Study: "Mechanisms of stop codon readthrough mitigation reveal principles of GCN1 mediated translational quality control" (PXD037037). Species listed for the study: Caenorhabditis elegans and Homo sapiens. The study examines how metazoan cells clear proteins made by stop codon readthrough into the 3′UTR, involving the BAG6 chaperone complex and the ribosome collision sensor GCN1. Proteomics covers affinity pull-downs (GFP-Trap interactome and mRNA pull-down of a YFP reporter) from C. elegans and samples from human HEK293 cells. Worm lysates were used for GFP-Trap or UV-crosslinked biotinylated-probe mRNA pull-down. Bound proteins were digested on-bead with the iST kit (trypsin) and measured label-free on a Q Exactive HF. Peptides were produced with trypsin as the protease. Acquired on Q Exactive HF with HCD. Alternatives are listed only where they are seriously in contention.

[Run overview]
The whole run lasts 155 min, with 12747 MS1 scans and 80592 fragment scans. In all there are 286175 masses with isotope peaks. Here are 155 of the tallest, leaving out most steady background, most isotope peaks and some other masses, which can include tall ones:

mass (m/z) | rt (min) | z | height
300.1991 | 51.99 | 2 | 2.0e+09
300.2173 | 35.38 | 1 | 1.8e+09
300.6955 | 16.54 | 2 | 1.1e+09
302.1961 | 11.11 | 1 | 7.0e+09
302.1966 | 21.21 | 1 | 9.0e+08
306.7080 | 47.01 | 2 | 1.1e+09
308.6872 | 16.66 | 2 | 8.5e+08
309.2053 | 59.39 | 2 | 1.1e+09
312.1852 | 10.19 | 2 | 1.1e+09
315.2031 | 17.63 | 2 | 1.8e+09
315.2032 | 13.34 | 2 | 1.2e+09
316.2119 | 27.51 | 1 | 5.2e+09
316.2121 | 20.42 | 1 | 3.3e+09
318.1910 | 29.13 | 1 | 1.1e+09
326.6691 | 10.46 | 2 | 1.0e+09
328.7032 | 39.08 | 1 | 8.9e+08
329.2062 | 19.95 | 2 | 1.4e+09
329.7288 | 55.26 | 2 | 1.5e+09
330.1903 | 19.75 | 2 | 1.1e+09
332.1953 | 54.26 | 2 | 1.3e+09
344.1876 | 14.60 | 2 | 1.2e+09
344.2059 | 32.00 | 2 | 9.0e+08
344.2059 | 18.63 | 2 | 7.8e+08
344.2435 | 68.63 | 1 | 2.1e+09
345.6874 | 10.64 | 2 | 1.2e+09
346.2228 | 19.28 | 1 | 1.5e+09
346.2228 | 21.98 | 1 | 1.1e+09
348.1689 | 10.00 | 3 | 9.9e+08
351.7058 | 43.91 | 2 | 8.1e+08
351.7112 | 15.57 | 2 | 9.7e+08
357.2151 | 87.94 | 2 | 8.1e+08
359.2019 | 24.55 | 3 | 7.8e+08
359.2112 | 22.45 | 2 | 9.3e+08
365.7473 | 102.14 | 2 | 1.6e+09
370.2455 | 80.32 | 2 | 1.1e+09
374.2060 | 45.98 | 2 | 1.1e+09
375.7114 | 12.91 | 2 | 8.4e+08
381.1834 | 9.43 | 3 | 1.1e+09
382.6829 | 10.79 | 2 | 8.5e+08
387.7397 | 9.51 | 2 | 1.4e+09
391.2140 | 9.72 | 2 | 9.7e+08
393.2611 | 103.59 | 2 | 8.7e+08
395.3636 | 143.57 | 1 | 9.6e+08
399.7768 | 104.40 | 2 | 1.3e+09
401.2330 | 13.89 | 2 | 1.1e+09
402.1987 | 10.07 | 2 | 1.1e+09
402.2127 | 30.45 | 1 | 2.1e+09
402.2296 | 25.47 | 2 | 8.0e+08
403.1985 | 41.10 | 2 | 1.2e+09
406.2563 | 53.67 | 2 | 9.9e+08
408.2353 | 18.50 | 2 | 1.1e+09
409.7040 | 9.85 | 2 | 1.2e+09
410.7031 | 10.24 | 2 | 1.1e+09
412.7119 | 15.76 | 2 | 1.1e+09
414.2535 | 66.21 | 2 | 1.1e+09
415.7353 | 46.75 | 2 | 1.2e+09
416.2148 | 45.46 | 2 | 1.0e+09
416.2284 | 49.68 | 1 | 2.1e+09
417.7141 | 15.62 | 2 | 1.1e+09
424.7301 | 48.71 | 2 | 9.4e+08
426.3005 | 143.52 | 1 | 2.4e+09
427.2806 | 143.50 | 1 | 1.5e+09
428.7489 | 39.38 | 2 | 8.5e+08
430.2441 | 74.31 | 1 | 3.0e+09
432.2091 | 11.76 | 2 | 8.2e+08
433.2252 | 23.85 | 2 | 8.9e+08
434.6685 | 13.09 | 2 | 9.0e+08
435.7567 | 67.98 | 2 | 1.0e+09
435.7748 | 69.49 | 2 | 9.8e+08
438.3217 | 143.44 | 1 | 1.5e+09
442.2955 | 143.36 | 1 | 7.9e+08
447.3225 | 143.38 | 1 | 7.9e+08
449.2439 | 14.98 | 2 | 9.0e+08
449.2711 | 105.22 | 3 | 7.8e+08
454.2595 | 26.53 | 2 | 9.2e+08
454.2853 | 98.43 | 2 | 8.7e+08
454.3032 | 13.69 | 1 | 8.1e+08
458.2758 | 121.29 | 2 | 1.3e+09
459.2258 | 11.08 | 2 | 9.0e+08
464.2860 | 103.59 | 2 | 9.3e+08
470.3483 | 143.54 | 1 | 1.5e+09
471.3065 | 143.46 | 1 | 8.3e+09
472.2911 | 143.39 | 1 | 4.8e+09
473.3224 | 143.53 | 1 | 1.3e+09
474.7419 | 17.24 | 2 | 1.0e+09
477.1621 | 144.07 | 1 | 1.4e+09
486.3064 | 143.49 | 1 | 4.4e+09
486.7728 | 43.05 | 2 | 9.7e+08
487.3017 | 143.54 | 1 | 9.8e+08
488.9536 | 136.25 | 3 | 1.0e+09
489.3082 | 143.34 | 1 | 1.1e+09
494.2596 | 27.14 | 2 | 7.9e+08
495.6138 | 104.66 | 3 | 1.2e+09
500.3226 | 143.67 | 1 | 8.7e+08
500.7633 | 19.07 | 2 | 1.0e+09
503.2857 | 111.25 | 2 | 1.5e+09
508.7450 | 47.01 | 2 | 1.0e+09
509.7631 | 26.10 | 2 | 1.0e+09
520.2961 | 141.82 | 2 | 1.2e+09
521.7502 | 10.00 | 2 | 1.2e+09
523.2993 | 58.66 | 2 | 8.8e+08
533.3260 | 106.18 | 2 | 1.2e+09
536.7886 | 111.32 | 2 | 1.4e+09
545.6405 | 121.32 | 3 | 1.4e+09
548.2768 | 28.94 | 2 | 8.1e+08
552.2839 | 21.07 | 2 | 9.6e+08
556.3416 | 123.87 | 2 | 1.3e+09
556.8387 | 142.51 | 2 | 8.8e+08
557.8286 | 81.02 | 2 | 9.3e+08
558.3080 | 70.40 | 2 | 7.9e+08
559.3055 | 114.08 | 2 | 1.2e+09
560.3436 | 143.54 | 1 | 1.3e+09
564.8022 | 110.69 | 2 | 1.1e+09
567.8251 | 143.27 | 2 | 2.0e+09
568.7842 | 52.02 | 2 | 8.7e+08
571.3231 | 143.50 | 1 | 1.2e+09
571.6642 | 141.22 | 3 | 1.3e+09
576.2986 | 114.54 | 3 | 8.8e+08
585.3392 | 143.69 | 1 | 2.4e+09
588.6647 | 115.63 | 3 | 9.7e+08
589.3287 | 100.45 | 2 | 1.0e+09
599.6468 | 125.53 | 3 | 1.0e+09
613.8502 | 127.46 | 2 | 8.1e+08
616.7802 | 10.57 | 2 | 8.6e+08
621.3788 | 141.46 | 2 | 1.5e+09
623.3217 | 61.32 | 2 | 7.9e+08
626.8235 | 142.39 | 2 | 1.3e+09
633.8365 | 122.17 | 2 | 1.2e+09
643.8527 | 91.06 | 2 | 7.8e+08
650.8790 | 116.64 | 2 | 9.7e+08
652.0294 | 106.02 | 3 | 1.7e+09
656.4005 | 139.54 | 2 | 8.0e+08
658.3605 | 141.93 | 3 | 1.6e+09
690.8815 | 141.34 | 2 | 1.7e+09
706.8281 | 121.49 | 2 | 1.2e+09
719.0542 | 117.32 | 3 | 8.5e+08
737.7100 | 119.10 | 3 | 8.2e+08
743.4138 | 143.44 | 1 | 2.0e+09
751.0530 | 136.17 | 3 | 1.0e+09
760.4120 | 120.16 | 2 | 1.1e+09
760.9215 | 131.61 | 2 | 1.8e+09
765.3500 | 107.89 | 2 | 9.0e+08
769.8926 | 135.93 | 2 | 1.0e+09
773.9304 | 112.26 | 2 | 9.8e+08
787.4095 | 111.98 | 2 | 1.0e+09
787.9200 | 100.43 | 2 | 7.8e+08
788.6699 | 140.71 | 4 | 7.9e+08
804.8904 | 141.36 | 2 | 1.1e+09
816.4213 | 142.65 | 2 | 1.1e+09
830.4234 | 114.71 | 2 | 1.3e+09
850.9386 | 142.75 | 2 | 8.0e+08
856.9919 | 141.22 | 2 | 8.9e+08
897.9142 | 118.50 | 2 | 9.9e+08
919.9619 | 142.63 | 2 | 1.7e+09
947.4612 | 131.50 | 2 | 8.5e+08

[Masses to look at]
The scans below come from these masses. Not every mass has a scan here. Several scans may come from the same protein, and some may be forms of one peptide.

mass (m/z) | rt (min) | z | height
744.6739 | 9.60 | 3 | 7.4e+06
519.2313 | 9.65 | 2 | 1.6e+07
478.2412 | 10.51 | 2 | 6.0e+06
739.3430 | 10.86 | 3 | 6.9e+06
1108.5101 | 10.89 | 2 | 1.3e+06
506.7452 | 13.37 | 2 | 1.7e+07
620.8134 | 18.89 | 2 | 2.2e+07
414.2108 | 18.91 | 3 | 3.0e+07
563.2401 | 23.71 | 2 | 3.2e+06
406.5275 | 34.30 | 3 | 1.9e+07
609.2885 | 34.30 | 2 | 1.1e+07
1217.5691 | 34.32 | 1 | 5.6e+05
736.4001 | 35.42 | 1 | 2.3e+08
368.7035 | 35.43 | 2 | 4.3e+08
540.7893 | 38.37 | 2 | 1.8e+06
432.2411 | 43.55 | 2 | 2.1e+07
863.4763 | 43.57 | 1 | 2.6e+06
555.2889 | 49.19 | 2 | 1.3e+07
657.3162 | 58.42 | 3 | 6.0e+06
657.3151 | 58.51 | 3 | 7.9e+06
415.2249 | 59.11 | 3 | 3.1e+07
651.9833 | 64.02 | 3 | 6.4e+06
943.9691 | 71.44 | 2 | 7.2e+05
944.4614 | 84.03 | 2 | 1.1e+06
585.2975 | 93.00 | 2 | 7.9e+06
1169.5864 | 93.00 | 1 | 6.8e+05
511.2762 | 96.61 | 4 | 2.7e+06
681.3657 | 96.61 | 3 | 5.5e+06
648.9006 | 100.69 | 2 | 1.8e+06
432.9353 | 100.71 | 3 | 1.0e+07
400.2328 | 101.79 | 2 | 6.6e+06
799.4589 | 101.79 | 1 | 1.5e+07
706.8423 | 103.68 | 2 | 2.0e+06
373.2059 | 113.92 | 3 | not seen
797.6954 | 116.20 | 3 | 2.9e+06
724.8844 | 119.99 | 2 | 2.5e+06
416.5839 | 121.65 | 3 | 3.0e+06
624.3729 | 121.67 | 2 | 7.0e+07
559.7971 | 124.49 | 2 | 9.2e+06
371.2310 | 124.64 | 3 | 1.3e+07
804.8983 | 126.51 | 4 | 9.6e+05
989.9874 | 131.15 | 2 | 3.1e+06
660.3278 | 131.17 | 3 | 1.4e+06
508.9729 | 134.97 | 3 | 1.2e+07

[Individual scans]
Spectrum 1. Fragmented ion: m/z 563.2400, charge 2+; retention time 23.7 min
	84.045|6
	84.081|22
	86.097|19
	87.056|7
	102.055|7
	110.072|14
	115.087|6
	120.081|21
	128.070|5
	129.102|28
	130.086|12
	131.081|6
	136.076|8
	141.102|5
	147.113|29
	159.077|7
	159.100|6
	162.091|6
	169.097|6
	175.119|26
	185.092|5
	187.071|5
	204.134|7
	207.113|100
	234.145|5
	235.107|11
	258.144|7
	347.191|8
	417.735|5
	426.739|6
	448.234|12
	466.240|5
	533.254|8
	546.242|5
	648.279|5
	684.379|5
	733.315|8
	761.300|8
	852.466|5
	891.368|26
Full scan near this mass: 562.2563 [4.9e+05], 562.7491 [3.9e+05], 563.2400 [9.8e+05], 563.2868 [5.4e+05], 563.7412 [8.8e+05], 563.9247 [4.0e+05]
Peak annotations: {"207.113": "a2", "147.113": "y1", "129.102": "y1-H2O", "891.368": "y9", "84.081": "K-NH3 immonium", "120.081": "F immonium", "130.086": "y1-NH3", "235.107": "b2", "347.191": "y3", "533.254": "y5", "159.077": "int GE-CO", "102.055": "E immonium", "258.144": "y2-H2O", "84.045": "E-H2O immonium", "187.071": "int GE", "648.279": "y6"}
Peptide: SFGGEDGEAEK
Confidence: near certain
Not ruled out: nothing close

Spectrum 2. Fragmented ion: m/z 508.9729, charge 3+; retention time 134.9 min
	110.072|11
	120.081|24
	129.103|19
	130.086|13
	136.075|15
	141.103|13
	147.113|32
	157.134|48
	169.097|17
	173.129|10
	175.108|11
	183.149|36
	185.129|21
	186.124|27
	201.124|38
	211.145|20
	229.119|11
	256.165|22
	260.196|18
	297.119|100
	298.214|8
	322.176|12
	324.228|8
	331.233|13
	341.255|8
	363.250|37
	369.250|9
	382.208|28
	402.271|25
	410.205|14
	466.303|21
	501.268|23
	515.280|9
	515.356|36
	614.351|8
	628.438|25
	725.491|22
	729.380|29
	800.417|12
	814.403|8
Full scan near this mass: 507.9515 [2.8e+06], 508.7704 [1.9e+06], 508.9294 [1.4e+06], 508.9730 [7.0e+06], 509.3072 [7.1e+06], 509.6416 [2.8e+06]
Peak annotations: {"201.124": "a2", "363.250": "y7²⁺", "515.356": "y5", "147.113": "y1", "729.380": "b6", "628.438": "y6", "402.271": "y4", "501.268": "int K(cam)TVD", "725.491": "y7", "256.165": "int LAA", "466.303": "int PILAA", "129.103": "y1-H2O", "260.196": "y2", "130.086": "y1-NH3", "331.233": "y3", "800.417": "b7", "229.119": "b2", "369.250": "int ILAA", "515.280": "b4", "298.214": "int ILA", "614.351": "b5", "324.228": "int PIL"}
Peptide: DIK(cam)TVDAPILAAIK
Confidence: likely
Not ruled out: nothing close

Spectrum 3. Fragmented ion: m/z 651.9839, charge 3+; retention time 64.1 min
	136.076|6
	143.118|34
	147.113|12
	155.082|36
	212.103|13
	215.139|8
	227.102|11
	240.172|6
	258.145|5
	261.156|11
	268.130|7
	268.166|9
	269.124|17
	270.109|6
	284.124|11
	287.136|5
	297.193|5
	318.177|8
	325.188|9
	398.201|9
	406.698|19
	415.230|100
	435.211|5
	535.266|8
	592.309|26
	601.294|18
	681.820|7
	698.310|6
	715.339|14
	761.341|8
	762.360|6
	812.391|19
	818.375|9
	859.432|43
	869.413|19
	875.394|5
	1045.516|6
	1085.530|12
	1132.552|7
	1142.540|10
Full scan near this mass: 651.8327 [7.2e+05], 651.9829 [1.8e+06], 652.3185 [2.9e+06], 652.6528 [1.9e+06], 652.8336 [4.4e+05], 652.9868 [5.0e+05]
Peak annotations: {"415.230": "y4", "859.432": "b10", "155.082": "b2", "592.309": "b7", "406.698": "y8²⁺", "869.413": "y9", "812.391": "y8", "601.294": "y6", "269.124": "int GPN", "715.339": "y7", "212.103": "int PN", "147.113": "y1", "1085.530": "b12", "261.156": "y2", "227.102": "int PE", "284.124": "int GPE", "1142.540": "b13", "398.201": "y4-NH3", "325.188": "b4", "268.166": "b3", "318.177": "y3", "681.820": "y14²⁺", "268.130": "int GPP(ox)", "240.172": "a3", "698.310": "y7-NH3", "297.193": "a4", "435.211": "y9²⁺"}
Peptide: GPLGPP(ox)GPP(ox)GPEGPNGEPGNK
Confidence: likely
Not ruled out: nothing close

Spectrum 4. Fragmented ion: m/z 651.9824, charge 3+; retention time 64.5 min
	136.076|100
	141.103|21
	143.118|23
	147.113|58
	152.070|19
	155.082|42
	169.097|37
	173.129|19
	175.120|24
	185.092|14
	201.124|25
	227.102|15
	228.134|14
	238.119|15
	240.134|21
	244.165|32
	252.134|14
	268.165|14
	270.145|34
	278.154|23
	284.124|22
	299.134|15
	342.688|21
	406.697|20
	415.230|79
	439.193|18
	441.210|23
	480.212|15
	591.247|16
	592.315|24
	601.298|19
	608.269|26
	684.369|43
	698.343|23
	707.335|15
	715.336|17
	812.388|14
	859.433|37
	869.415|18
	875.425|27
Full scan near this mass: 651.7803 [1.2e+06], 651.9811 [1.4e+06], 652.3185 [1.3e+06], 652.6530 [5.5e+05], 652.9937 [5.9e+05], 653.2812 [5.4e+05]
Peak annotations: {"415.230": "y4", "147.113": "y1", "155.082": "b2", "859.433": "b10", "592.315": "b7", "284.124": "int GPE", "406.697": "y8²⁺", "601.298": "y6", "869.415": "y9", "715.336": "y7", "268.165": "b3", "812.388": "y8"}
Peptide: GPLGPP(ox)GPP(ox)GPEGPNGEPGNK
Confidence: toss-up
Not ruled out: nothing close

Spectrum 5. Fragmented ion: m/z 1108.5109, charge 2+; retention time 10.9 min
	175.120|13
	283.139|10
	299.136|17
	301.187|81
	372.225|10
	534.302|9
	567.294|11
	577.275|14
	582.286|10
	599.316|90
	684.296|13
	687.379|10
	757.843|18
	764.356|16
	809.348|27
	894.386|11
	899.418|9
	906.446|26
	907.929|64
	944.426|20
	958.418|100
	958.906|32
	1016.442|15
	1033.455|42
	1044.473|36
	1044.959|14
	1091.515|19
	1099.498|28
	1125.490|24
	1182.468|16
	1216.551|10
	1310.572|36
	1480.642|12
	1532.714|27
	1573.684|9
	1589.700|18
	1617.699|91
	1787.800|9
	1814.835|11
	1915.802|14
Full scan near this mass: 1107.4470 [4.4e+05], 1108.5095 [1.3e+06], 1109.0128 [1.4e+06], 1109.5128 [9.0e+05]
Peak annotations: {"958.418": "b20²⁺", "1617.699": "b17", "599.316": "y6", "301.187": "y3", "907.929": "y18²⁺", "1044.473": "y21²⁺", "1310.572": "b14", "1099.498": "precursor-H2O²⁺", "1532.714": "y15", "809.348": "b17²⁺", "906.446": "y9", "1125.490": "b12", "1091.515": "y11", "1589.700": "a17", "757.843": "y15-H2O²⁺", "299.136": "int GQP(ox)", "1915.802": "b20", "684.296": "b8", "1480.642": "b16", "1814.835": "y18", "894.386": "b19²⁺", "582.286": "y6-NH3", "283.139": "int PGQ", "1787.800": "b19", "899.418": "y18-NH3²⁺"}
Peptide: GASGEPGQP(ox)GRDGQP(ox)GHP(ox)GQPGK
Confidence: long shot
Not ruled out: nothing close

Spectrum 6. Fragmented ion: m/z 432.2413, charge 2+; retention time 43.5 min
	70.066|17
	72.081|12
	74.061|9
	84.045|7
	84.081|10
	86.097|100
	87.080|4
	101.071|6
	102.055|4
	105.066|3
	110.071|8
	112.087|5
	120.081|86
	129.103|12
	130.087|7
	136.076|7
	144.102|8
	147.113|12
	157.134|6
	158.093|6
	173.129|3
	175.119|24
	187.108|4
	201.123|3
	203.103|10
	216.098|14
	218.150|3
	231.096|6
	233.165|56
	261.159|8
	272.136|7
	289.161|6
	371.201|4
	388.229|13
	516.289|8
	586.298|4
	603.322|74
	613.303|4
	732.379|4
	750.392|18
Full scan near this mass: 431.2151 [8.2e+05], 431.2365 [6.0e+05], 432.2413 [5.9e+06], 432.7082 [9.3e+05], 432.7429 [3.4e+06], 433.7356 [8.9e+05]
Peak annotations: {"86.097": "L/I immonium", "120.081": "F immonium", "603.322": "y5", "233.165": "a2", "175.119": "y1", "750.392": "y6", "216.098": "int SQ", "388.229": "y3", "72.081": "V immonium", "516.289": "y4", "261.159": "b2", "84.045": "Q-NH3 immonium", "272.136": "y2-NH3", "289.161": "y2", "158.093": "y1-NH3", "101.071": "Q immonium", "112.087": "R-NH3 immonium", "732.379": "y6-H2O", "586.298": "y5-NH3", "371.201": "y3-NH3"}
Peptide: LFSQVNR
Confidence: near certain
Not ruled out: nothing close

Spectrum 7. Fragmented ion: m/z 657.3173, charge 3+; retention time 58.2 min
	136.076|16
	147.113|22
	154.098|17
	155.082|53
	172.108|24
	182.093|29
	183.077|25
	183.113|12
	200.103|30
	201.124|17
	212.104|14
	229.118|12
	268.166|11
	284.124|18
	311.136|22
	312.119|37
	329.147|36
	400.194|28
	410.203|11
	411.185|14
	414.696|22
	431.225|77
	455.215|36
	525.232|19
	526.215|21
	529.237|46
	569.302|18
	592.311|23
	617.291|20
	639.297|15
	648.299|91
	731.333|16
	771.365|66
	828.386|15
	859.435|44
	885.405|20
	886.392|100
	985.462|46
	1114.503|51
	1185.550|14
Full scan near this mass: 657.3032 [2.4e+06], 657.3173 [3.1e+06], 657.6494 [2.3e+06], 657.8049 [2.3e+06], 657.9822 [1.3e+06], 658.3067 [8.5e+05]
Peak annotations: {"431.225": "y4", "155.082": "b2", "985.462": "precursor²⁺", "859.435": "b10", "592.311": "b7", "147.113": "y1", "414.696": "y8²⁺", "617.291": "y6", "885.405": "y9", "284.124": "int GPE", "731.333": "y7", "828.386": "y8", "268.166": "b3"}
Peptide: GPLGPP(ox)GPP(ox)GPEGPNGEP(ox)GNK
Confidence: likely
Not ruled out: nothing close

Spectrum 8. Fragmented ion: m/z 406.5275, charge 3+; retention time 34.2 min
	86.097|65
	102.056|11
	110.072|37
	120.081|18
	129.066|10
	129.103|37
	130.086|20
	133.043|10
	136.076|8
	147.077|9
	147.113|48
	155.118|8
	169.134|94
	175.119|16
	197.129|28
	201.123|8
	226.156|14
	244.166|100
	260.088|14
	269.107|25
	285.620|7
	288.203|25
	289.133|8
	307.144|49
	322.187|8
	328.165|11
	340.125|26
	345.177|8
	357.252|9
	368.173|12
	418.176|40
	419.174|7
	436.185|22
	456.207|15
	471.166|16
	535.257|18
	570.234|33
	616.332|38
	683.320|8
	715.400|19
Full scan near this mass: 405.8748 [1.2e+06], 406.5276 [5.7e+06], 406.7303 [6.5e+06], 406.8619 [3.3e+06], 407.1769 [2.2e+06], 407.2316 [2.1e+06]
Peak annotations: {"86.097": "L/I immonium", "307.144": "y2", "147.113": "y1", "418.176": "y3-H2O", "110.072": "H immonium", "129.103": "y1-H2O", "570.234": "b5", "340.125": "int HSD", "436.185": "y3", "130.086": "y1-NH3", "535.257": "y4", "471.166": "int MHSD", "368.173": "b3", "102.056": "E immonium", "133.043": "C(cam) immonium", "683.320": "b6", "289.133": "y2-H2O", "285.620": "b5²⁺"}
Peptide: VMHSDIVEC(cam)K
Confidence: near certain
Not ruled out: nothing close

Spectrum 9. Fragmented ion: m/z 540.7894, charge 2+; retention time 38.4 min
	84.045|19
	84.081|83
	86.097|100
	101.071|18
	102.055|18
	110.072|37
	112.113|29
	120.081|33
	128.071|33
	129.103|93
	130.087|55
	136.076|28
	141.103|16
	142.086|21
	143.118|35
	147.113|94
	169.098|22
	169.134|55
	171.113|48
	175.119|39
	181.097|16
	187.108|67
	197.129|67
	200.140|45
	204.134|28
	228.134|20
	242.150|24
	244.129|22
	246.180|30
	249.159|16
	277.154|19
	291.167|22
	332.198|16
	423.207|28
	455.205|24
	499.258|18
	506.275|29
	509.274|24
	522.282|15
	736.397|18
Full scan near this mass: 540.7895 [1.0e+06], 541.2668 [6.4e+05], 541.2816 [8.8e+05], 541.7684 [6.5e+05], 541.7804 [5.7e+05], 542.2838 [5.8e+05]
Peak annotations: {"86.097": "L/I immonium", "147.113": "y1", "129.103": "y1-H2O", "84.081": "K-NH3 immonium", "187.108": "y2-NH3", "130.087": "y1-NH3", "120.081": "F immonium", "204.134": "y2", "509.274": "y5", "291.167": "y3", "736.397": "y7", "332.198": "int IFA"}
Peptide: TGK(cm)NIFASGK
Confidence: likely
Not ruled out: nothing close

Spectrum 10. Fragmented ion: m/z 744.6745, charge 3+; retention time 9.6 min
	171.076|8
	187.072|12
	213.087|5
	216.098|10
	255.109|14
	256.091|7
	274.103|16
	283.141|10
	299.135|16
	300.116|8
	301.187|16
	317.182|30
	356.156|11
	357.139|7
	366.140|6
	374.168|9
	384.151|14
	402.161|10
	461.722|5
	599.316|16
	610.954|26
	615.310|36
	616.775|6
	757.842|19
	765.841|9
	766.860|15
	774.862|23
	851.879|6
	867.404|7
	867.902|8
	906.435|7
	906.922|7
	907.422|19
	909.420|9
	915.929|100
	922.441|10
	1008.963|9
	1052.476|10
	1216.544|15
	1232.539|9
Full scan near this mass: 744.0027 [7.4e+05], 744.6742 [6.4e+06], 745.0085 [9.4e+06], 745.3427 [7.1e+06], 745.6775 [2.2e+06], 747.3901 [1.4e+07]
Peak annotations: {"915.929": "y18²⁺", "615.310": "y6", "317.182": "y3", "774.862": "y15²⁺", "907.422": "y18-NH3²⁺", "274.103": "int SGE", "299.135": "int GQP(ox)", "255.109": "b4-H2O", "384.151": "b5-H2O", "187.072": "int GE", "356.156": "int GQP(ox)G", "283.141": "int PGQ", "402.161": "b5", "922.441": "y9", "216.098": "b3", "1052.476": "y21²⁺", "1008.963": "y20²⁺", "374.168": "a5", "171.076": "int P(ox)G", "867.902": "y17²⁺ isotope", "906.922": "y18-H2O²⁺", "867.404": "y17²⁺", "256.091": "int SGE-H2O", "461.722": "y9²⁺"}
Peptide: GASGEPGQP(ox)GRDGQP(ox)GHP(ox)GQP(ox)GK
Confidence: long shot
Not ruled out: nothing close

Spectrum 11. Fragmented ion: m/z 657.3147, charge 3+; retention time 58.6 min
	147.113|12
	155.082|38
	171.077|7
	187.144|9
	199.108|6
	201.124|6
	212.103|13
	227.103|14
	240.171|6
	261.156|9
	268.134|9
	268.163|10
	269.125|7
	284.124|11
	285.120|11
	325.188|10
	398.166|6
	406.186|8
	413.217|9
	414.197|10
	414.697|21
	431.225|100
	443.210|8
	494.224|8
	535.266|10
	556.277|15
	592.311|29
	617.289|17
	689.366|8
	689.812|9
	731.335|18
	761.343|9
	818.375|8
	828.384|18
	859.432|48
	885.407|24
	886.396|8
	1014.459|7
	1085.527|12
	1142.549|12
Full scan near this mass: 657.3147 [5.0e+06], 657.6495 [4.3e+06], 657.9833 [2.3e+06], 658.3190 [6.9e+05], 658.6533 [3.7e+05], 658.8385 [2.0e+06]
Peak annotations: {"431.225": "y4", "859.432": "b10", "155.082": "b2", "592.311": "b7", "885.407": "y9", "414.697": "y8²⁺", "828.384": "y8", "731.335": "y7", "617.289": "y6", "227.103": "int PE", "212.103": "int PN", "1085.527": "b12", "1142.549": "b13", "147.113": "y1", "285.120": "int P(ox)GN", "284.124": "int GPE", "414.197": "y4-NH3", "325.188": "b4", "268.163": "b3", "261.156": "y2", "689.812": "y14²⁺", "413.217": "y4-H2O", "494.224": "int PP(ox)GPE", "443.210": "y9²⁺", "406.186": "y8-NH3²⁺", "689.366": "b8", "171.077": "int P(ox)G", "1014.459": "y10", "269.125": "int GPN", "398.166": "int EGPN", "240.171": "a3", "199.108": "int PE-CO"}
Peptide: GPLGPP(ox)GPP(ox)GPEGPNGEP(ox)GNK
Confidence: likely
Not ruled out: nothing close

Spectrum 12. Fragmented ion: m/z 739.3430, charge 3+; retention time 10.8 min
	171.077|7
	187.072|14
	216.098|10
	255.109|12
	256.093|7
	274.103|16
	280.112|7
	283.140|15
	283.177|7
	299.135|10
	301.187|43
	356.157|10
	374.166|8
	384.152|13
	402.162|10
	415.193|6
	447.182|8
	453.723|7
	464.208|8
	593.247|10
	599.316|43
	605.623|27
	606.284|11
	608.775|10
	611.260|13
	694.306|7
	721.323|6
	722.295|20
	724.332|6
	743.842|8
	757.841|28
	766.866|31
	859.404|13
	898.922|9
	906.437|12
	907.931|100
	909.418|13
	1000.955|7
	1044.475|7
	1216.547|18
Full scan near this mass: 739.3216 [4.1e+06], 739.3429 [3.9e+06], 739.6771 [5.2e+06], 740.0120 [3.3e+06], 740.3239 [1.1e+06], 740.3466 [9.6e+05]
Peak annotations: {"907.931": "y18²⁺", "301.187": "y3", "599.316": "y6", "766.866": "y15²⁺", "274.103": "int SGE", "283.140": "int PGQ", "187.072": "int GE", "859.404": "y17²⁺", "384.152": "b5-H2O", "255.109": "b4-H2O", "906.437": "y9", "216.098": "b3", "402.162": "b5", "356.157": "int GQP(ox)G", "299.135": "int GQP(ox)", "898.922": "y18-H2O²⁺", "374.166": "a5", "1000.955": "y20²⁺", "453.723": "y9²⁺", "256.093": "int SGE-H2O", "1044.475": "y21²⁺", "171.077": "int P(ox)G", "283.177": "y3-H2O"}
Peptide: GASGEPGQP(ox)GRDGQP(ox)GHP(ox)GQPGK
Confidence: long shot
Not ruled out: nothing close

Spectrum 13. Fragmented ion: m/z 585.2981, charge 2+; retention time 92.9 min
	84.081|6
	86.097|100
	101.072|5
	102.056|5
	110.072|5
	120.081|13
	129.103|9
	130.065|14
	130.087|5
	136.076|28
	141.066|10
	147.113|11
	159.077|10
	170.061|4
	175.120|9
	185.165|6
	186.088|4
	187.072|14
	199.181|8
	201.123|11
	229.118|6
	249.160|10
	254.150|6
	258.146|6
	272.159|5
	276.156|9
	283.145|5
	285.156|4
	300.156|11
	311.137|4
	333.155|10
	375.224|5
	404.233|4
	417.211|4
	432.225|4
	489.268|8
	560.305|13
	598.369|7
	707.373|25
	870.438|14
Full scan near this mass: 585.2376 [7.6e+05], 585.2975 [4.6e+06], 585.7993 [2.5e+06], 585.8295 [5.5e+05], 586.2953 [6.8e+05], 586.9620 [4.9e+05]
Peak annotations: {"86.097": "L/I immonium", "136.076": "Y immonium", "707.373": "y6", "870.438": "y7", "187.072": "b2", "120.081": "F immonium", "560.305": "y5", "201.123": "int DL-CO", "300.156": "b3", "147.113": "y1", "333.155": "int FAN", "159.077": "a2", "276.156": "y2", "129.103": "y1-H2O", "489.268": "y4", "229.118": "int DL", "258.146": "y2-H2O", "84.081": "K-NH3 immonium", "102.056": "E immonium", "130.087": "y1-NH3", "375.224": "y3", "272.159": "a3", "432.225": "int FANV", "186.088": "int AN", "285.156": "int ANV"}
Peptide: ADLYFANVEK
Confidence: near certain
Not ruled out: nothing close

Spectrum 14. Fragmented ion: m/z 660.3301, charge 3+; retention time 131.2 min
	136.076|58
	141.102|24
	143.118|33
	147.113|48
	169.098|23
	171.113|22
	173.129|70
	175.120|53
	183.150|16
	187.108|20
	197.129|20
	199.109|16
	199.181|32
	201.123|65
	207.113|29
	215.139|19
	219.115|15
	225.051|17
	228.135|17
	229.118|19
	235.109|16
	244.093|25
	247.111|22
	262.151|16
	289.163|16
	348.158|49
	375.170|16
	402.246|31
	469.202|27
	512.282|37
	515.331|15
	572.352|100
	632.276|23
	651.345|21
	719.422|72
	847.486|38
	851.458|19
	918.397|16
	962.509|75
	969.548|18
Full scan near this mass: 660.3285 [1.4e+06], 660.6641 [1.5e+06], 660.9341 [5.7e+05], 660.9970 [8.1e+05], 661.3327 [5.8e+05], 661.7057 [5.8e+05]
Peak annotations: {"572.352": "y5", "962.509": "y9", "719.422": "y6", "173.129": "a2", "201.123": "b2", "175.120": "y1", "348.158": "b3", "847.486": "y8", "143.118": "int GL-CO", "402.246": "y3", "244.093": "int DGA", "171.113": "int GL", "247.111": "int VM(ox)", "228.135": "int VQ", "289.163": "y2", "918.397": "b8", "375.170": "int M(ox)VQ", "219.115": "int AF", "515.331": "y4"}
Peptide: TVM(ox)VQNNDVDGAFGLLNR
Confidence: near certain
Not ruled out: nothing close

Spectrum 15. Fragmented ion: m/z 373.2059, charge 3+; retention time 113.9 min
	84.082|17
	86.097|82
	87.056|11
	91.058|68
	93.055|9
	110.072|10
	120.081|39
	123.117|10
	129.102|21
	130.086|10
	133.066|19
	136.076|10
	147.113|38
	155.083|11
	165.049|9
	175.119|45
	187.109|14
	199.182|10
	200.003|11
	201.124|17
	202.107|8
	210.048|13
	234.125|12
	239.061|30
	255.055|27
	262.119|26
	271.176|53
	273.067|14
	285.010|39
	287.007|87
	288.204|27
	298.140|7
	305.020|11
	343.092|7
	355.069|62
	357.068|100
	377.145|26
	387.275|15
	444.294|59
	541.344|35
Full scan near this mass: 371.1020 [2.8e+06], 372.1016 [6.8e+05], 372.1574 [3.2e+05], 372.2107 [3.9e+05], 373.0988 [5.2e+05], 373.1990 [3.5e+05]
Peak annotations: {"86.097": "L/I immonium", "444.294": "y4", "271.176": "y5²⁺", "175.119": "y1", "120.081": "F immonium", "541.344": "y5", "288.204": "y2", "377.145": "b3", "262.119": "b2", "387.275": "y3", "234.125": "a2", "87.056": "a1"}
Peptide: NFDLSPGVLR
Confidence: near certain
Not ruled out: nothing close

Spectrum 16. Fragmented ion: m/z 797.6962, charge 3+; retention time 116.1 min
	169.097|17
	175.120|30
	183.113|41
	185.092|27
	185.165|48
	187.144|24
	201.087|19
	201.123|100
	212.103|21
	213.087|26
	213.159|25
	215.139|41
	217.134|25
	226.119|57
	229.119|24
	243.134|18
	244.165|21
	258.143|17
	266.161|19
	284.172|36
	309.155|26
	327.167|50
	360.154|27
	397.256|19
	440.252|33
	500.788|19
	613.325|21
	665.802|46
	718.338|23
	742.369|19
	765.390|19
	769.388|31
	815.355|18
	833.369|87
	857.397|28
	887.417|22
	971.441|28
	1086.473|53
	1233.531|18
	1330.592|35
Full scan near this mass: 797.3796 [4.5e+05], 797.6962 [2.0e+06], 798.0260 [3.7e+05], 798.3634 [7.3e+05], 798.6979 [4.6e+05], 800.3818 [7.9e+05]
Peak annotations: {"201.123": "a2", "1086.473": "y9", "327.167": "int PQT", "665.802": "y11²⁺", "284.172": "y2", "1330.592": "y11", "440.252": "int PQTL", "971.441": "y8", "857.397": "y7", "360.154": "int DPF", "309.155": "int PQT-H2O", "229.119": "b2", "718.338": "int PQTLYD", "613.325": "y5", "266.161": "y2-H2O", "397.256": "y3", "742.369": "y6", "1233.531": "y10"}
Peptide: EVPQTLYDDPFDNDETDLHK
Confidence: near certain
Not ruled out: nothing close

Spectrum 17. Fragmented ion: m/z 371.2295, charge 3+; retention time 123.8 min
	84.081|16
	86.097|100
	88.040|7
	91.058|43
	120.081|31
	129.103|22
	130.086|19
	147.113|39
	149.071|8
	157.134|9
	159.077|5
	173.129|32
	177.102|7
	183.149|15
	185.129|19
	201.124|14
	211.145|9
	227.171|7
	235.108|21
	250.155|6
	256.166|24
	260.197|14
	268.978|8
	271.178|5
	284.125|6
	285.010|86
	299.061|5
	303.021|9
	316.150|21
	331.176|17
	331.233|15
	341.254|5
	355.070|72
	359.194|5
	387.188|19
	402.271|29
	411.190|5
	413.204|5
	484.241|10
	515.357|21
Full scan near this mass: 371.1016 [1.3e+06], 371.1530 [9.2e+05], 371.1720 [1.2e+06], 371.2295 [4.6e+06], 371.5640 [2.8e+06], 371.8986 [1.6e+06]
Peak annotations: {"86.097": "L/I immonium", "147.113": "y1", "173.129": "a2", "402.271": "y4", "256.166": "int LAA", "129.103": "y1-H2O", "316.150": "b3", "515.357": "y5", "387.188": "b4", "130.086": "y1-NH3", "185.129": "int LA", "84.081": "K-NH3 immonium", "331.233": "y3", "183.149": "int PI-CO", "201.124": "b2", "260.197": "y2", "484.241": "b5", "157.134": "int LA-CO", "211.145": "int PI", "88.040": "D immonium", "284.125": "int DAP", "359.194": "a4"}
Peptide: TVDAPILAAIK
Confidence: near certain
Not ruled out: nothing close

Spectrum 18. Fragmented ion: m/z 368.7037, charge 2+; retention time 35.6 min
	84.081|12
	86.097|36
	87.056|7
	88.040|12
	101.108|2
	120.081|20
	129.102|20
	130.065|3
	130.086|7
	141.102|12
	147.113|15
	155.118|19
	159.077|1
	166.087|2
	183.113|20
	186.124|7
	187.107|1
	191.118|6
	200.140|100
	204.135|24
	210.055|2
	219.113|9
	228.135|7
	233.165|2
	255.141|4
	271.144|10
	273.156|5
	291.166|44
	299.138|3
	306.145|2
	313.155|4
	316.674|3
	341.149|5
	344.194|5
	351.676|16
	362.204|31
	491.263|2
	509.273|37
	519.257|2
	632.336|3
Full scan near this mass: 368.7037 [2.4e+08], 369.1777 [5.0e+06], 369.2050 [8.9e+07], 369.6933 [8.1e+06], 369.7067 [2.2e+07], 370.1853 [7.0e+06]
Peak annotations: {"200.140": "a2", "291.166": "y3", "509.273": "y5", "86.097": "L/I immonium", "362.204": "y4", "204.135": "y2", "120.081": "F immonium", "129.102": "y1-H2O", "147.113": "y1", "84.081": "K-NH3 immonium", "219.113": "int FA", "87.056": "a1", "228.135": "b2", "130.086": "y1-NH3", "186.124": "y2-H2O", "191.118": "int FA-CO", "344.194": "y4-H2O", "273.156": "y3-H2O", "255.141": "y5²⁺", "491.263": "y5-H2O", "306.145": "int FAS", "101.108": "K immonium", "159.077": "int AS", "187.107": "y2-NH3"}
Peptide: NIFASGK
Confidence: near certain
Not ruled out: nothing close

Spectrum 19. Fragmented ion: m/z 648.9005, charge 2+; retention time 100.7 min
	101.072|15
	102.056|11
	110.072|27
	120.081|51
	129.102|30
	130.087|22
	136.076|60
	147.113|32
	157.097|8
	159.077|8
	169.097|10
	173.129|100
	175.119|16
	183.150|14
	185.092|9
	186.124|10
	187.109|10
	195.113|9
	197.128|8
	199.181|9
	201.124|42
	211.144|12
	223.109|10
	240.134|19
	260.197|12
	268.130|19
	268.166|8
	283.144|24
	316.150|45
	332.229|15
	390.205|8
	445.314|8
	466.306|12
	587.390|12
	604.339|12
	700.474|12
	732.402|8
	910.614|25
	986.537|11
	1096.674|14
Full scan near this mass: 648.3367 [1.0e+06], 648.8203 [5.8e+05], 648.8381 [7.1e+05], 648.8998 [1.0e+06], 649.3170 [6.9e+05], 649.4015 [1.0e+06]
Compared with scan 17, this peptide measures about 185.12 Da heavier. Shared peaks include scan 17's b2, b3 and y1. Shifted by that mass: that scan's y2 to 445.314 (y3 here), y4 to 587.390 (y5 here), y5 to 700.474 (y6 here).
Peak annotations: {"173.129": "a2", "316.150": "b3", "201.124": "b2", "147.113": "y1", "129.102": "y1-H2O", "910.614": "y8", "130.087": "y1-NH3", "332.229": "y2", "1096.674": "y10", "183.150": "int PI-CO", "211.144": "int PI", "700.474": "y6", "587.390": "y5", "466.306": "int PILAA", "169.097": "int AP", "445.314": "y3"}
Peptide: TVDAPILAAIK(cam)K
Confidence: very likely
Not ruled out: nothing close

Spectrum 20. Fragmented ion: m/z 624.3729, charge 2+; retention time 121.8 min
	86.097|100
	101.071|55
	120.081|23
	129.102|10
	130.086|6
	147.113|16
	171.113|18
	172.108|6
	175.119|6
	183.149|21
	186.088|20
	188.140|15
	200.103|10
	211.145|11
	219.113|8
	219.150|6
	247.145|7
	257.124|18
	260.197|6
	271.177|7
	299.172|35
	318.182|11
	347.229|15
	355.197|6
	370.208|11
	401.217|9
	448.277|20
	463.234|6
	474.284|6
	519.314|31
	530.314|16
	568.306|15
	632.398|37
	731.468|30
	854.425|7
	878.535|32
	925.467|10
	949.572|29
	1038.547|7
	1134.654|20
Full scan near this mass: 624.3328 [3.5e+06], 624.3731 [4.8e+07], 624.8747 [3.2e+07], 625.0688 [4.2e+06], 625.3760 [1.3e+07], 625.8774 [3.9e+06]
Peak annotations: {"86.097": "L/I immonium", "101.071": "Q immonium", "632.398": "y6", "299.172": "b3", "878.535": "y8", "519.314": "y5", "731.468": "y7", "949.572": "y9", "120.081": "F immonium", "186.088": "int GQ", "448.277": "y4", "1134.654": "y11", "171.113": "b2", "257.124": "int GQA", "147.113": "y1", "530.314": "y10-H2O²⁺", "347.229": "y3", "318.182": "int AFV", "370.208": "b4", "129.102": "y1-H2O", "200.103": "int QA", "219.113": "int AF", "247.145": "int FV", "271.177": "a3", "130.086": "y1-NH3", "219.150": "int FV-CO", "260.197": "y2", "172.108": "int QA-CO"}
Peptide: IGQAFVIATSLK
Confidence: near certain
Not ruled out: nothing close

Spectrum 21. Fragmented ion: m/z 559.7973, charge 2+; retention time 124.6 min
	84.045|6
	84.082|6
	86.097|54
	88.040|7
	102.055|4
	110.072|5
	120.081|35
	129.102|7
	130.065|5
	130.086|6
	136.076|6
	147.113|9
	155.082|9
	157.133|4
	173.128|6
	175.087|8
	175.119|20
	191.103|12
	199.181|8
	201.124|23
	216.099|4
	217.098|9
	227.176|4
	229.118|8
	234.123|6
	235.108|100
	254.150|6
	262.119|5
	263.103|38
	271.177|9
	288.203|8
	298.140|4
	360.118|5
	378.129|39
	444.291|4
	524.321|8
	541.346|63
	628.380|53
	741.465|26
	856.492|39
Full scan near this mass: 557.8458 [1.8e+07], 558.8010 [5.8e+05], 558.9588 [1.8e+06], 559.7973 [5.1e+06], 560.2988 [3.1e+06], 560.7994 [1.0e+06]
Relative to scan 15, this peptide measures about 0.98 Da heavier. Recurring here: that scan's y1, y2, y4, y5 and y5²⁺. Shifted by that mass: scan 15's b2 to 263.103, b3 to 378.129.
Peak annotations: {"235.108": "a2", "541.346": "y5", "86.097": "L/I immonium", "628.380": "y6", "378.129": "b3", "856.492": "y8", "263.103": "b2", "120.081": "F immonium", "741.465": "y7", "201.124": "int LS", "175.119": "y1", "155.082": "int PG", "271.177": "y5²⁺", "524.321": "y5-NH3", "229.118": "int DL", "288.203": "y2", "88.040": "a1", "254.150": "int PGV", "173.128": "int LS-CO", "360.118": "b3-H2O", "444.291": "y4"}
Peptide: N(deam)FDLSPGVLR
Confidence: near certain
Not ruled out: nothing close

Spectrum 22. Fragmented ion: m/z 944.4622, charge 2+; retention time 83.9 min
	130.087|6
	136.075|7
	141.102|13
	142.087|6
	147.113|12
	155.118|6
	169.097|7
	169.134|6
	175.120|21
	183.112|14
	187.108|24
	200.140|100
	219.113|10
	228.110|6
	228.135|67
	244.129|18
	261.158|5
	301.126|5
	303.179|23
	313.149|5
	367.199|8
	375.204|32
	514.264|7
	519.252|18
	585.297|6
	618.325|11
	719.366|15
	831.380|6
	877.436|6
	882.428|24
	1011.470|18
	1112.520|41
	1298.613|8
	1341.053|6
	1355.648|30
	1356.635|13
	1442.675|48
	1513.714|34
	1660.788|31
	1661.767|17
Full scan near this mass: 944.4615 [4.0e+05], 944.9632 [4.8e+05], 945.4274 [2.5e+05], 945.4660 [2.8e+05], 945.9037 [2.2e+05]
Compared with scan 18, this peptide measures about 1151.52 Da heavier. Recurring here: scan 18's b2. Moved by the same mass: scan 18's y1 to 1298.613 (y10 here), y2 to 1355.648 (y11 here), y3 to 1442.675 (y12 here), y4 to 1513.714 (y13 here), y5 to 1660.788 (y14 here).
Peak annotations: {"200.140": "a2", "228.135": "b2", "1442.675": "y12", "1112.520": "y9", "1513.714": "y13", "375.204": "b3", "1660.788": "y14", "1355.648": "y11", "882.428": "y7", "187.108": "int VS", "303.179": "y2", "175.120": "y1", "1011.470": "y8", "244.129": "int GK(cm)", "519.252": "y4", "719.366": "y6", "618.325": "y5", "219.113": "int FA", "1298.613": "y10", "169.097": "int VS-H2O", "136.075": "Y immonium", "877.436": "b8", "261.158": "int IF"}
Peptide: NIFASGK(cm)TEYTVSEQR
Confidence: likely
Not ruled out: nothing close

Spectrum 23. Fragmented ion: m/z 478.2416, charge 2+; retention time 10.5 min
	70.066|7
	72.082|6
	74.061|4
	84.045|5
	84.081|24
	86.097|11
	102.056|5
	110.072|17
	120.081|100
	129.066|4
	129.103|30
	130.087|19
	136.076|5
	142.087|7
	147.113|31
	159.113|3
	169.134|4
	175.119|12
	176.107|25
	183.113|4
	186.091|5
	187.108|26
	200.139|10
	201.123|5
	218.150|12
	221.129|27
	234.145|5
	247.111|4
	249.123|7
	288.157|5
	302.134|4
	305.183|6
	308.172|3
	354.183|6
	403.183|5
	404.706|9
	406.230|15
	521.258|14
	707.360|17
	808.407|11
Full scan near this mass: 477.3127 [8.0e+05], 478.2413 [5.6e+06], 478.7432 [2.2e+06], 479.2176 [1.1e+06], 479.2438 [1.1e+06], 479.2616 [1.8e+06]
Peak annotations: {"120.081": "F immonium", "147.113": "y1", "129.103": "y1-H2O", "221.129": "a2", "84.081": "K-NH3 immonium", "130.087": "y1-NH3", "707.360": "y6", "406.230": "y4", "521.258": "y5", "218.150": "y2", "808.407": "y7", "200.139": "y2-H2O", "404.706": "y7²⁺", "249.123": "b2", "305.183": "y3", "354.183": "y6²⁺", "201.123": "y2-NH3", "288.157": "y3-NH3", "403.183": "int TK(cm)D", "302.134": "int K(cm)D", "74.061": "T immonium"}
Peptide: FTK(cm)DTSAK
Confidence: likely
Not ruled out: nothing close

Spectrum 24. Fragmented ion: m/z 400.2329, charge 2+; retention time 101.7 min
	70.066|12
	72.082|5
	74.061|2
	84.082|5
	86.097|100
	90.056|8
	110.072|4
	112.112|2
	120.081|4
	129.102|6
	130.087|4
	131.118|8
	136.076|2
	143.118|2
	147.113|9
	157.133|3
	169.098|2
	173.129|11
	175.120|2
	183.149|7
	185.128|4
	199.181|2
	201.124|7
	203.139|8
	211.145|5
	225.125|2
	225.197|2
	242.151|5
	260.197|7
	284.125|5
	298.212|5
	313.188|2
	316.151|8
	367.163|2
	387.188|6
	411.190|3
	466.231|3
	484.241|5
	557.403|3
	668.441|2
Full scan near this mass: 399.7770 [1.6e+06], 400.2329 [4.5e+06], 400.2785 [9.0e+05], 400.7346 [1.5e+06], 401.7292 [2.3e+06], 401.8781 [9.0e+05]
Compared with scan 17, the neutral mass is about 312.22 Da lighter. Recurring here: scan 17's b2, b3, b4 and b5. Moved by the same mass: scan 17's y4 to 90.056 (y1 here), y5 to 203.139 (y2 here).
Peak annotations: {"86.097": "L/I immonium", "70.066": "P immonium", "173.129": "a2", "90.056": "y1", "316.151": "b3", "203.139": "y2", "183.149": "int PI-CO", "201.124": "b2", "387.188": "b4", "72.082": "V immonium", "284.125": "int DAP", "211.145": "int PI", "484.241": "b5", "298.212": "y3-H2O", "185.128": "y2-H2O", "466.231": "b5-H2O", "74.061": "a1", "169.098": "int AP"}
Peptide: TVDAPILA
Confidence: near certain
Not ruled out: nothing close

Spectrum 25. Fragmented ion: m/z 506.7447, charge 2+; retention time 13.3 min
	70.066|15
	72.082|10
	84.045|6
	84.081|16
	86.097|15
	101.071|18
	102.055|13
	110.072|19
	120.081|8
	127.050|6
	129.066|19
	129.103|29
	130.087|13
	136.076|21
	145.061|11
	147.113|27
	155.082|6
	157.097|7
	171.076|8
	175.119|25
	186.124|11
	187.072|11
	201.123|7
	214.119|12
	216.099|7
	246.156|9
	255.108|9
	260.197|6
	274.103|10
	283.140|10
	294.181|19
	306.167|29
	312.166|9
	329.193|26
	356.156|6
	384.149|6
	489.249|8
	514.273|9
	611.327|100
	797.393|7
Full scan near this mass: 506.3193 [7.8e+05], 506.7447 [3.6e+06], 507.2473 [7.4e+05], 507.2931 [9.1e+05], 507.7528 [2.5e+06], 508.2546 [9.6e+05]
Peak annotations: {"611.327": "y6", "306.167": "y6²⁺", "329.193": "y3", "175.119": "y1", "129.066": "b2", "101.071": "a2", "70.066": "P immonium", "102.055": "E immonium", "145.061": "int SG", "187.072": "int GE", "283.140": "int PGQ", "274.103": "int SGE", "312.166": "y3-NH3", "255.108": "b4-H2O", "514.273": "y5", "797.393": "y8", "216.099": "b3", "84.045": "E-H2O immonium", "155.082": "int PG", "127.050": "int SG-H2O", "384.149": "b5-H2O"}
Peptide: GASGEPGQPGR
Confidence: near certain
Not ruled out: nothing close

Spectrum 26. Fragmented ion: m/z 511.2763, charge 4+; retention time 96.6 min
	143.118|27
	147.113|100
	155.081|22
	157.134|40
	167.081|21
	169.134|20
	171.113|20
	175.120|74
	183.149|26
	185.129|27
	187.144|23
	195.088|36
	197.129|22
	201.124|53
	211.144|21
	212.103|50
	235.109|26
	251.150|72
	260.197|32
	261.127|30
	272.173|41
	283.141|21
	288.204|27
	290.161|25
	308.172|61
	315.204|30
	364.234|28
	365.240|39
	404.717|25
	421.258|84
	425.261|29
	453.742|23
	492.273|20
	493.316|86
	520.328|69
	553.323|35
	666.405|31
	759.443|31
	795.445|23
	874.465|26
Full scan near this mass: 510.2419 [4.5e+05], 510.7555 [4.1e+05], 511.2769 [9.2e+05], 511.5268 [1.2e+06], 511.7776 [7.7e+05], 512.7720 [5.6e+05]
Peak annotations: {"421.258": "b4", "175.120": "y1", "520.328": "b5", "308.172": "b3", "195.088": "b2", "553.323": "y4", "666.405": "y5", "425.261": "y3", "288.204": "y2", "290.161": "b3-H2O", "453.742": "y7-NH3²⁺", "795.445": "y6", "283.141": "int PNA"}
Peptide: HGLLVPNATTDQELQHLR
Confidence: near certain
Not ruled out: nothing close

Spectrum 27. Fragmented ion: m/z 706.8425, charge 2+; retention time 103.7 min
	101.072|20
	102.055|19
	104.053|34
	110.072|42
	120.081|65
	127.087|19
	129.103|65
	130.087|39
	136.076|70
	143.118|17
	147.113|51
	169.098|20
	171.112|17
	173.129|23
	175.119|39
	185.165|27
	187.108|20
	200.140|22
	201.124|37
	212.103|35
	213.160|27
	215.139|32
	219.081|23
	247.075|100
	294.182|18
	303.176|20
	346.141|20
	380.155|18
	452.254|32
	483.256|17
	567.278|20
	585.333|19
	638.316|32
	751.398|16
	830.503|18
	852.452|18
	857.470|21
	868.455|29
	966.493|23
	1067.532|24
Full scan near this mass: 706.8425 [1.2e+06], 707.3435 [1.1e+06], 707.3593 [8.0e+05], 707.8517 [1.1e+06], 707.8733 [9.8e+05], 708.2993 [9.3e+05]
Peak annotations: {"247.075": "b2", "129.103": "y1-H2O", "120.081": "F immonium", "147.113": "y1", "130.087": "y1-NH3", "201.124": "int VT", "104.053": "M immonium", "215.139": "int TL", "638.316": "y6", "452.254": "y4", "1067.532": "y10", "219.081": "a2", "966.493": "y9", "173.129": "int VT-CO", "346.141": "b3", "567.278": "y5", "852.452": "y8", "294.182": "y2", "751.398": "y7"}
Peptide: MDVTNTLADGTFK
Confidence: near certain
Not ruled out: nothing close

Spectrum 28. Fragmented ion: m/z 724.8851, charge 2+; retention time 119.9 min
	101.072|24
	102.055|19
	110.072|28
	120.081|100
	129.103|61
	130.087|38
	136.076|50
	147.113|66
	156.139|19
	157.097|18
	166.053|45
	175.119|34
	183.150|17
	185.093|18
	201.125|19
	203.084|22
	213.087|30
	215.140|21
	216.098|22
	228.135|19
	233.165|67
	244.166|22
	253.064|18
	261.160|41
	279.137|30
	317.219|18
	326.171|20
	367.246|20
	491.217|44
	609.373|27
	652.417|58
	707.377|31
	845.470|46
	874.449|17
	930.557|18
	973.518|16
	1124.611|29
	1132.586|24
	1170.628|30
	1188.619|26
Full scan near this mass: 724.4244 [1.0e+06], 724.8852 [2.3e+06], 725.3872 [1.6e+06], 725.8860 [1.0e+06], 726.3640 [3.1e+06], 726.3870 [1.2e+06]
Relative to scan 6, this peptide measures about 585.29 Da heavier. Recurring here: that scan's b2. Moved by the same mass: that scan's y2 to 874.449 (y7 here), y3 to 973.518 (y8 here), y5 to 1188.619 (y10 here).
Peak annotations: {"120.081": "F immonium", "233.165": "a2", "845.470": "b7", "166.053": "y1", "491.217": "y4", "261.160": "b2", "279.137": "y2", "1170.628": "b10", "1124.611": "y10-CH4SO", "1188.619": "y10", "101.072": "Q immonium", "215.140": "y2-CH4SO", "367.246": "int RIP", "326.171": "int IPD", "102.055": "y1-CH4SO", "874.449": "y7", "973.518": "y8"}
Peptide: LFSQVNRIPDLM(ox)
Confidence: near certain
Not ruled out: nothing close

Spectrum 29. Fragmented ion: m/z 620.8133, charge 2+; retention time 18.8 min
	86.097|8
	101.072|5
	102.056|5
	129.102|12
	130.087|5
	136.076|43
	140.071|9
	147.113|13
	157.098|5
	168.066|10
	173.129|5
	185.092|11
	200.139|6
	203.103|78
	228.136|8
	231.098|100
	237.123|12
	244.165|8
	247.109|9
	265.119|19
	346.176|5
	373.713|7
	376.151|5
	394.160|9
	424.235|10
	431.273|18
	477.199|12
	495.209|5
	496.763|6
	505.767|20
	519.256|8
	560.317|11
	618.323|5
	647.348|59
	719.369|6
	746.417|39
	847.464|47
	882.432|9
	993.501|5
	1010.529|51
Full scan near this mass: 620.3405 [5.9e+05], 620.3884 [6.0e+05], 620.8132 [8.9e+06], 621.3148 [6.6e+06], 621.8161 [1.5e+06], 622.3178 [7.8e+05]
Peak annotations: {"231.098": "b2", "203.103": "a2", "647.348": "y5", "1010.529": "y8", "847.464": "y7", "136.076": "Y immonium", "746.417": "y6", "505.767": "y8²⁺", "265.119": "int YT", "431.273": "y3", "147.113": "y1", "477.199": "b4-H2O", "129.102": "y1-H2O", "237.123": "int YT-CO", "560.317": "y4", "424.235": "y7²⁺", "394.160": "b3", "247.109": "int YT-H2O", "373.713": "y6²⁺", "496.763": "y8-H2O²⁺", "495.209": "b4", "101.072": "Q immonium", "376.151": "b3-H2O", "993.501": "y8-NH3", "130.087": "y1-NH3", "102.056": "E immonium"}
Peptide: TEYTVSEQRK
Confidence: near certain
Not ruled out: nothing close

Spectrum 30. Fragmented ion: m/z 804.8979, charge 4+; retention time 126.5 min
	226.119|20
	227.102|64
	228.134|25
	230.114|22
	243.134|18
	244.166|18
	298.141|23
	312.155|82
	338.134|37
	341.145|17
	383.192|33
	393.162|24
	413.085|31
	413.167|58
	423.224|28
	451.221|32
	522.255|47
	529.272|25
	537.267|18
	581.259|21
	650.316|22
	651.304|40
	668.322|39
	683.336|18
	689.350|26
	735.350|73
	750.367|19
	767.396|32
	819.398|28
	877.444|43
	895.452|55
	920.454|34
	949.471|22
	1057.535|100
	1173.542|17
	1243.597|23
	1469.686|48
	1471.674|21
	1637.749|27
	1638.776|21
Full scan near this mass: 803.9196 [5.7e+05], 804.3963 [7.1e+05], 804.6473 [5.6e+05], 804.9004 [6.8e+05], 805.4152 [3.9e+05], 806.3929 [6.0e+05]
Peak annotations: {"1057.535": "y9", "312.155": "int PVD", "735.350": "y13²⁺", "227.102": "int PE", "413.167": "int PEAD", "895.452": "b8", "1469.686": "y13", "522.255": "b5-NH3", "877.444": "b8-H2O", "651.304": "b6-NH3", "668.322": "b6", "338.134": "b3-NH3", "383.192": "int PVDA", "767.396": "b7", "451.221": "b4-NH3", "819.398": "y15²⁺", "423.224": "y3", "529.272": "y9²⁺", "228.134": "int VQ", "1243.597": "y11", "298.141": "int APE", "650.316": "b6-H2O", "230.114": "int TQ", "581.259": "int PAPEAD", "226.119": "b2", "750.367": "b7-NH3", "243.134": "int EL"}
Peptide: QPELAEVQPVDAATQPAPEADPASIEHFEK via the M+2 peak
Confidence: very likely
Not ruled out: nothing close

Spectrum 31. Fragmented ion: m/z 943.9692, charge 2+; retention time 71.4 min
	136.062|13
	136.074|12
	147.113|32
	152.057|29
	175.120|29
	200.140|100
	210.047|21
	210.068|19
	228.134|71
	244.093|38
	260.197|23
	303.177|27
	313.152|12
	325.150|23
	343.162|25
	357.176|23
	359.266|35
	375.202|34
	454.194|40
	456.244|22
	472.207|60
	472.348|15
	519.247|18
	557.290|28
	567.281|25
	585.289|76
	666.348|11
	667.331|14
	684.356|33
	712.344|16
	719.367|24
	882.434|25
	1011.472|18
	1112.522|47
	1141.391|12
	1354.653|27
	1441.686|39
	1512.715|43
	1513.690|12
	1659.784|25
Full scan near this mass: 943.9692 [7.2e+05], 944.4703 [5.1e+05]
Relative to scan 18, this peptide measures about 1150.53 Da heavier. The peaks in common include that scan's b2. Shifted by that mass: that scan's y2 to 1354.653 (y11 here), y3 to 1441.686 (y12 here), y4 to 1512.715 (y13 here), y5 to 1659.784 (y14 here).
Peak annotations: {"200.140": "a2", "228.134": "b2", "1112.522": "y9", "1512.715": "y13", "1441.686": "y12", "375.202": "b3", "175.120": "y1", "1354.653": "y11", "303.177": "y2", "882.434": "y7", "1659.784": "y14", "719.367": "y6", "1011.472": "y8", "519.247": "y4", "712.344": "y12-H2O²⁺", "136.074": "Y immonium"}
Peptide: NIFASGK(cam)TEYTVSEQR
Confidence: likely
Not ruled out: nothing close

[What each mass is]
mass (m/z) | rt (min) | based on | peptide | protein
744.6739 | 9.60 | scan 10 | GASGEPGQP(ox)GRDGQP(ox)GHP(ox)GQP(ox)GK (only a guess) | col-124, if the peptide is right
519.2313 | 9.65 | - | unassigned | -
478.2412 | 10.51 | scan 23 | FTK(cm)DTSAK (uncertain) | rpl-6, if the peptide is right
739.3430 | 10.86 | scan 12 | GASGEPGQP(ox)GRDGQP(ox)GHP(ox)GQPGK (only a guess) | col-124, if the peptide is right
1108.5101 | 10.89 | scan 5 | GASGEPGQP(ox)GRDGQP(ox)GHP(ox)GQPGK (only a guess) | col-124, if the peptide is right
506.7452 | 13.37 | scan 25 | GASGEPGQPGR | col-124
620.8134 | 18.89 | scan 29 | TEYTVSEQRK | rpl-6
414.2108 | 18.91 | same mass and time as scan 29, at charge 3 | TEYTVSEQRK | rpl-6
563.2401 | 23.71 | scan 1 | SFGGEDGEAEK | T20B12.3
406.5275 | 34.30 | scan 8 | VMHSDIVEC(cam)K | col-124
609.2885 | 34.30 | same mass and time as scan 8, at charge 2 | VMHSDIVEC(cam)K | col-124
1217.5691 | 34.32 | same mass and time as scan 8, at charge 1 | VMHSDIVEC(cam)K | col-124
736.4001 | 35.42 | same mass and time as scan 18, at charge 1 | NIFASGK | rpl-6
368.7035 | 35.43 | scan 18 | NIFASGK | rpl-6
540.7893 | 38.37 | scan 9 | TGK(cm)NIFASGK (uncertain) | rpl-6, if the peptide is right
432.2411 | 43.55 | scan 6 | LFSQVNR | col-124
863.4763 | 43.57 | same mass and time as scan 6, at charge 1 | LFSQVNR | col-124
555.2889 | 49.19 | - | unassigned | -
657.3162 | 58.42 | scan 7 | GPLGPP(ox)GPP(ox)GPEGPNGEP(ox)GNK (uncertain) | col-124, if the peptide is right
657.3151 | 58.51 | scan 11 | GPLGPP(ox)GPP(ox)GPEGPNGEP(ox)GNK (uncertain) | col-124, if the peptide is right
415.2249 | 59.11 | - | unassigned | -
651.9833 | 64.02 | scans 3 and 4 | GPLGPP(ox)GPP(ox)GPEGPNGEPGNK (uncertain) | col-124, if the peptide is right
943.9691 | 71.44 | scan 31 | NIFASGK(cam)TEYTVSEQR (uncertain) | rpl-6, if the peptide is right
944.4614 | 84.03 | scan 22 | NIFASGK(cm)TEYTVSEQR (uncertain) | rpl-6, if the peptide is right
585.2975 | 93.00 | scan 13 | ADLYFANVEK | irg-8
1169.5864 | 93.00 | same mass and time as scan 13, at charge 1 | ADLYFANVEK | irg-8
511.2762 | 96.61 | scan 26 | HGLLVPNATTDQELQHLR | eif-6
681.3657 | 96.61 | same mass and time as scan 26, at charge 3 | HGLLVPNATTDQELQHLR | eif-6
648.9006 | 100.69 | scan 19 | TVDAPILAAIK(cam)K | rpl-6
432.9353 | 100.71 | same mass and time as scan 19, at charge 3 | TVDAPILAAIK(cam)K | rpl-6
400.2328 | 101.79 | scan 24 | TVDAPILA | rpl-6
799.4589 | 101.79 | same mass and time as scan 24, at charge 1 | TVDAPILA | rpl-6
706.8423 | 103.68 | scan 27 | MDVTNTLADGTFK | ttr-25
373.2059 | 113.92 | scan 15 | NFDLSPGVLR | rpl-6
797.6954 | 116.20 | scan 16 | EVPQTLYDDPFDNDETDLHK | T20B12.3
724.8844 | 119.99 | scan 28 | LFSQVNRIPDLM(ox) | col-124
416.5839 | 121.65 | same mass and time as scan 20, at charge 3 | IGQAFVIATSLK | rpl-6
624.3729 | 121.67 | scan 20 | IGQAFVIATSLK | rpl-6
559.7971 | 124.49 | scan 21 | N(deam)FDLSPGVLR | rpl-6
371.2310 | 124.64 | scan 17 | TVDAPILAAIK | rpl-6
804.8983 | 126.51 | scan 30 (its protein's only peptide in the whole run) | QPELAEVQPVDAATQPAPEADPASIEHFEK via the M+2 peak | prx-19 (rests on one peptide)
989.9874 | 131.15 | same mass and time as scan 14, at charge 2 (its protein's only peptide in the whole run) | TVM(ox)VQNNDVDGAFGLLNR | mrps-21 (rests on one peptide)
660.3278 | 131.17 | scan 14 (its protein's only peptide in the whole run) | TVM(ox)VQNNDVDGAFGLLNR | mrps-21 (rests on one peptide)
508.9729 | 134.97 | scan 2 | DIK(cam)TVDAPILAAIK (uncertain) | rpl-6, if the peptide is right

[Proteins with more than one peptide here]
- Scans 1 and 16: 2 peptides of Uncharacterized protein T20B12.3 (T20B12.3, P41843). These scans cover residues 350-369 and 425-435 of its 504 residues.
- Scans 6, 8, 25 and 28: 4 peptides of Nematode cuticle collagen N-terminal domain-containing protein (col-124, Q9NAR3). These scans cover residues 45-54, 60-71 and 241-251 of its 291 residues. Scans 3, 4, 5, 7, 10, 11 and 12 may belong here too.
- Scans 15, 17, 18, 19, 20, 21, 24 and 29: 7 peptides of Large ribosomal subunit protein eL6 (rpl-6, P47991). These scans cover residues 13-22, 117-128, 157-173 and 178-189 of its 217 residues. Scans 2, 9, 22, 23 and 31 may belong here too.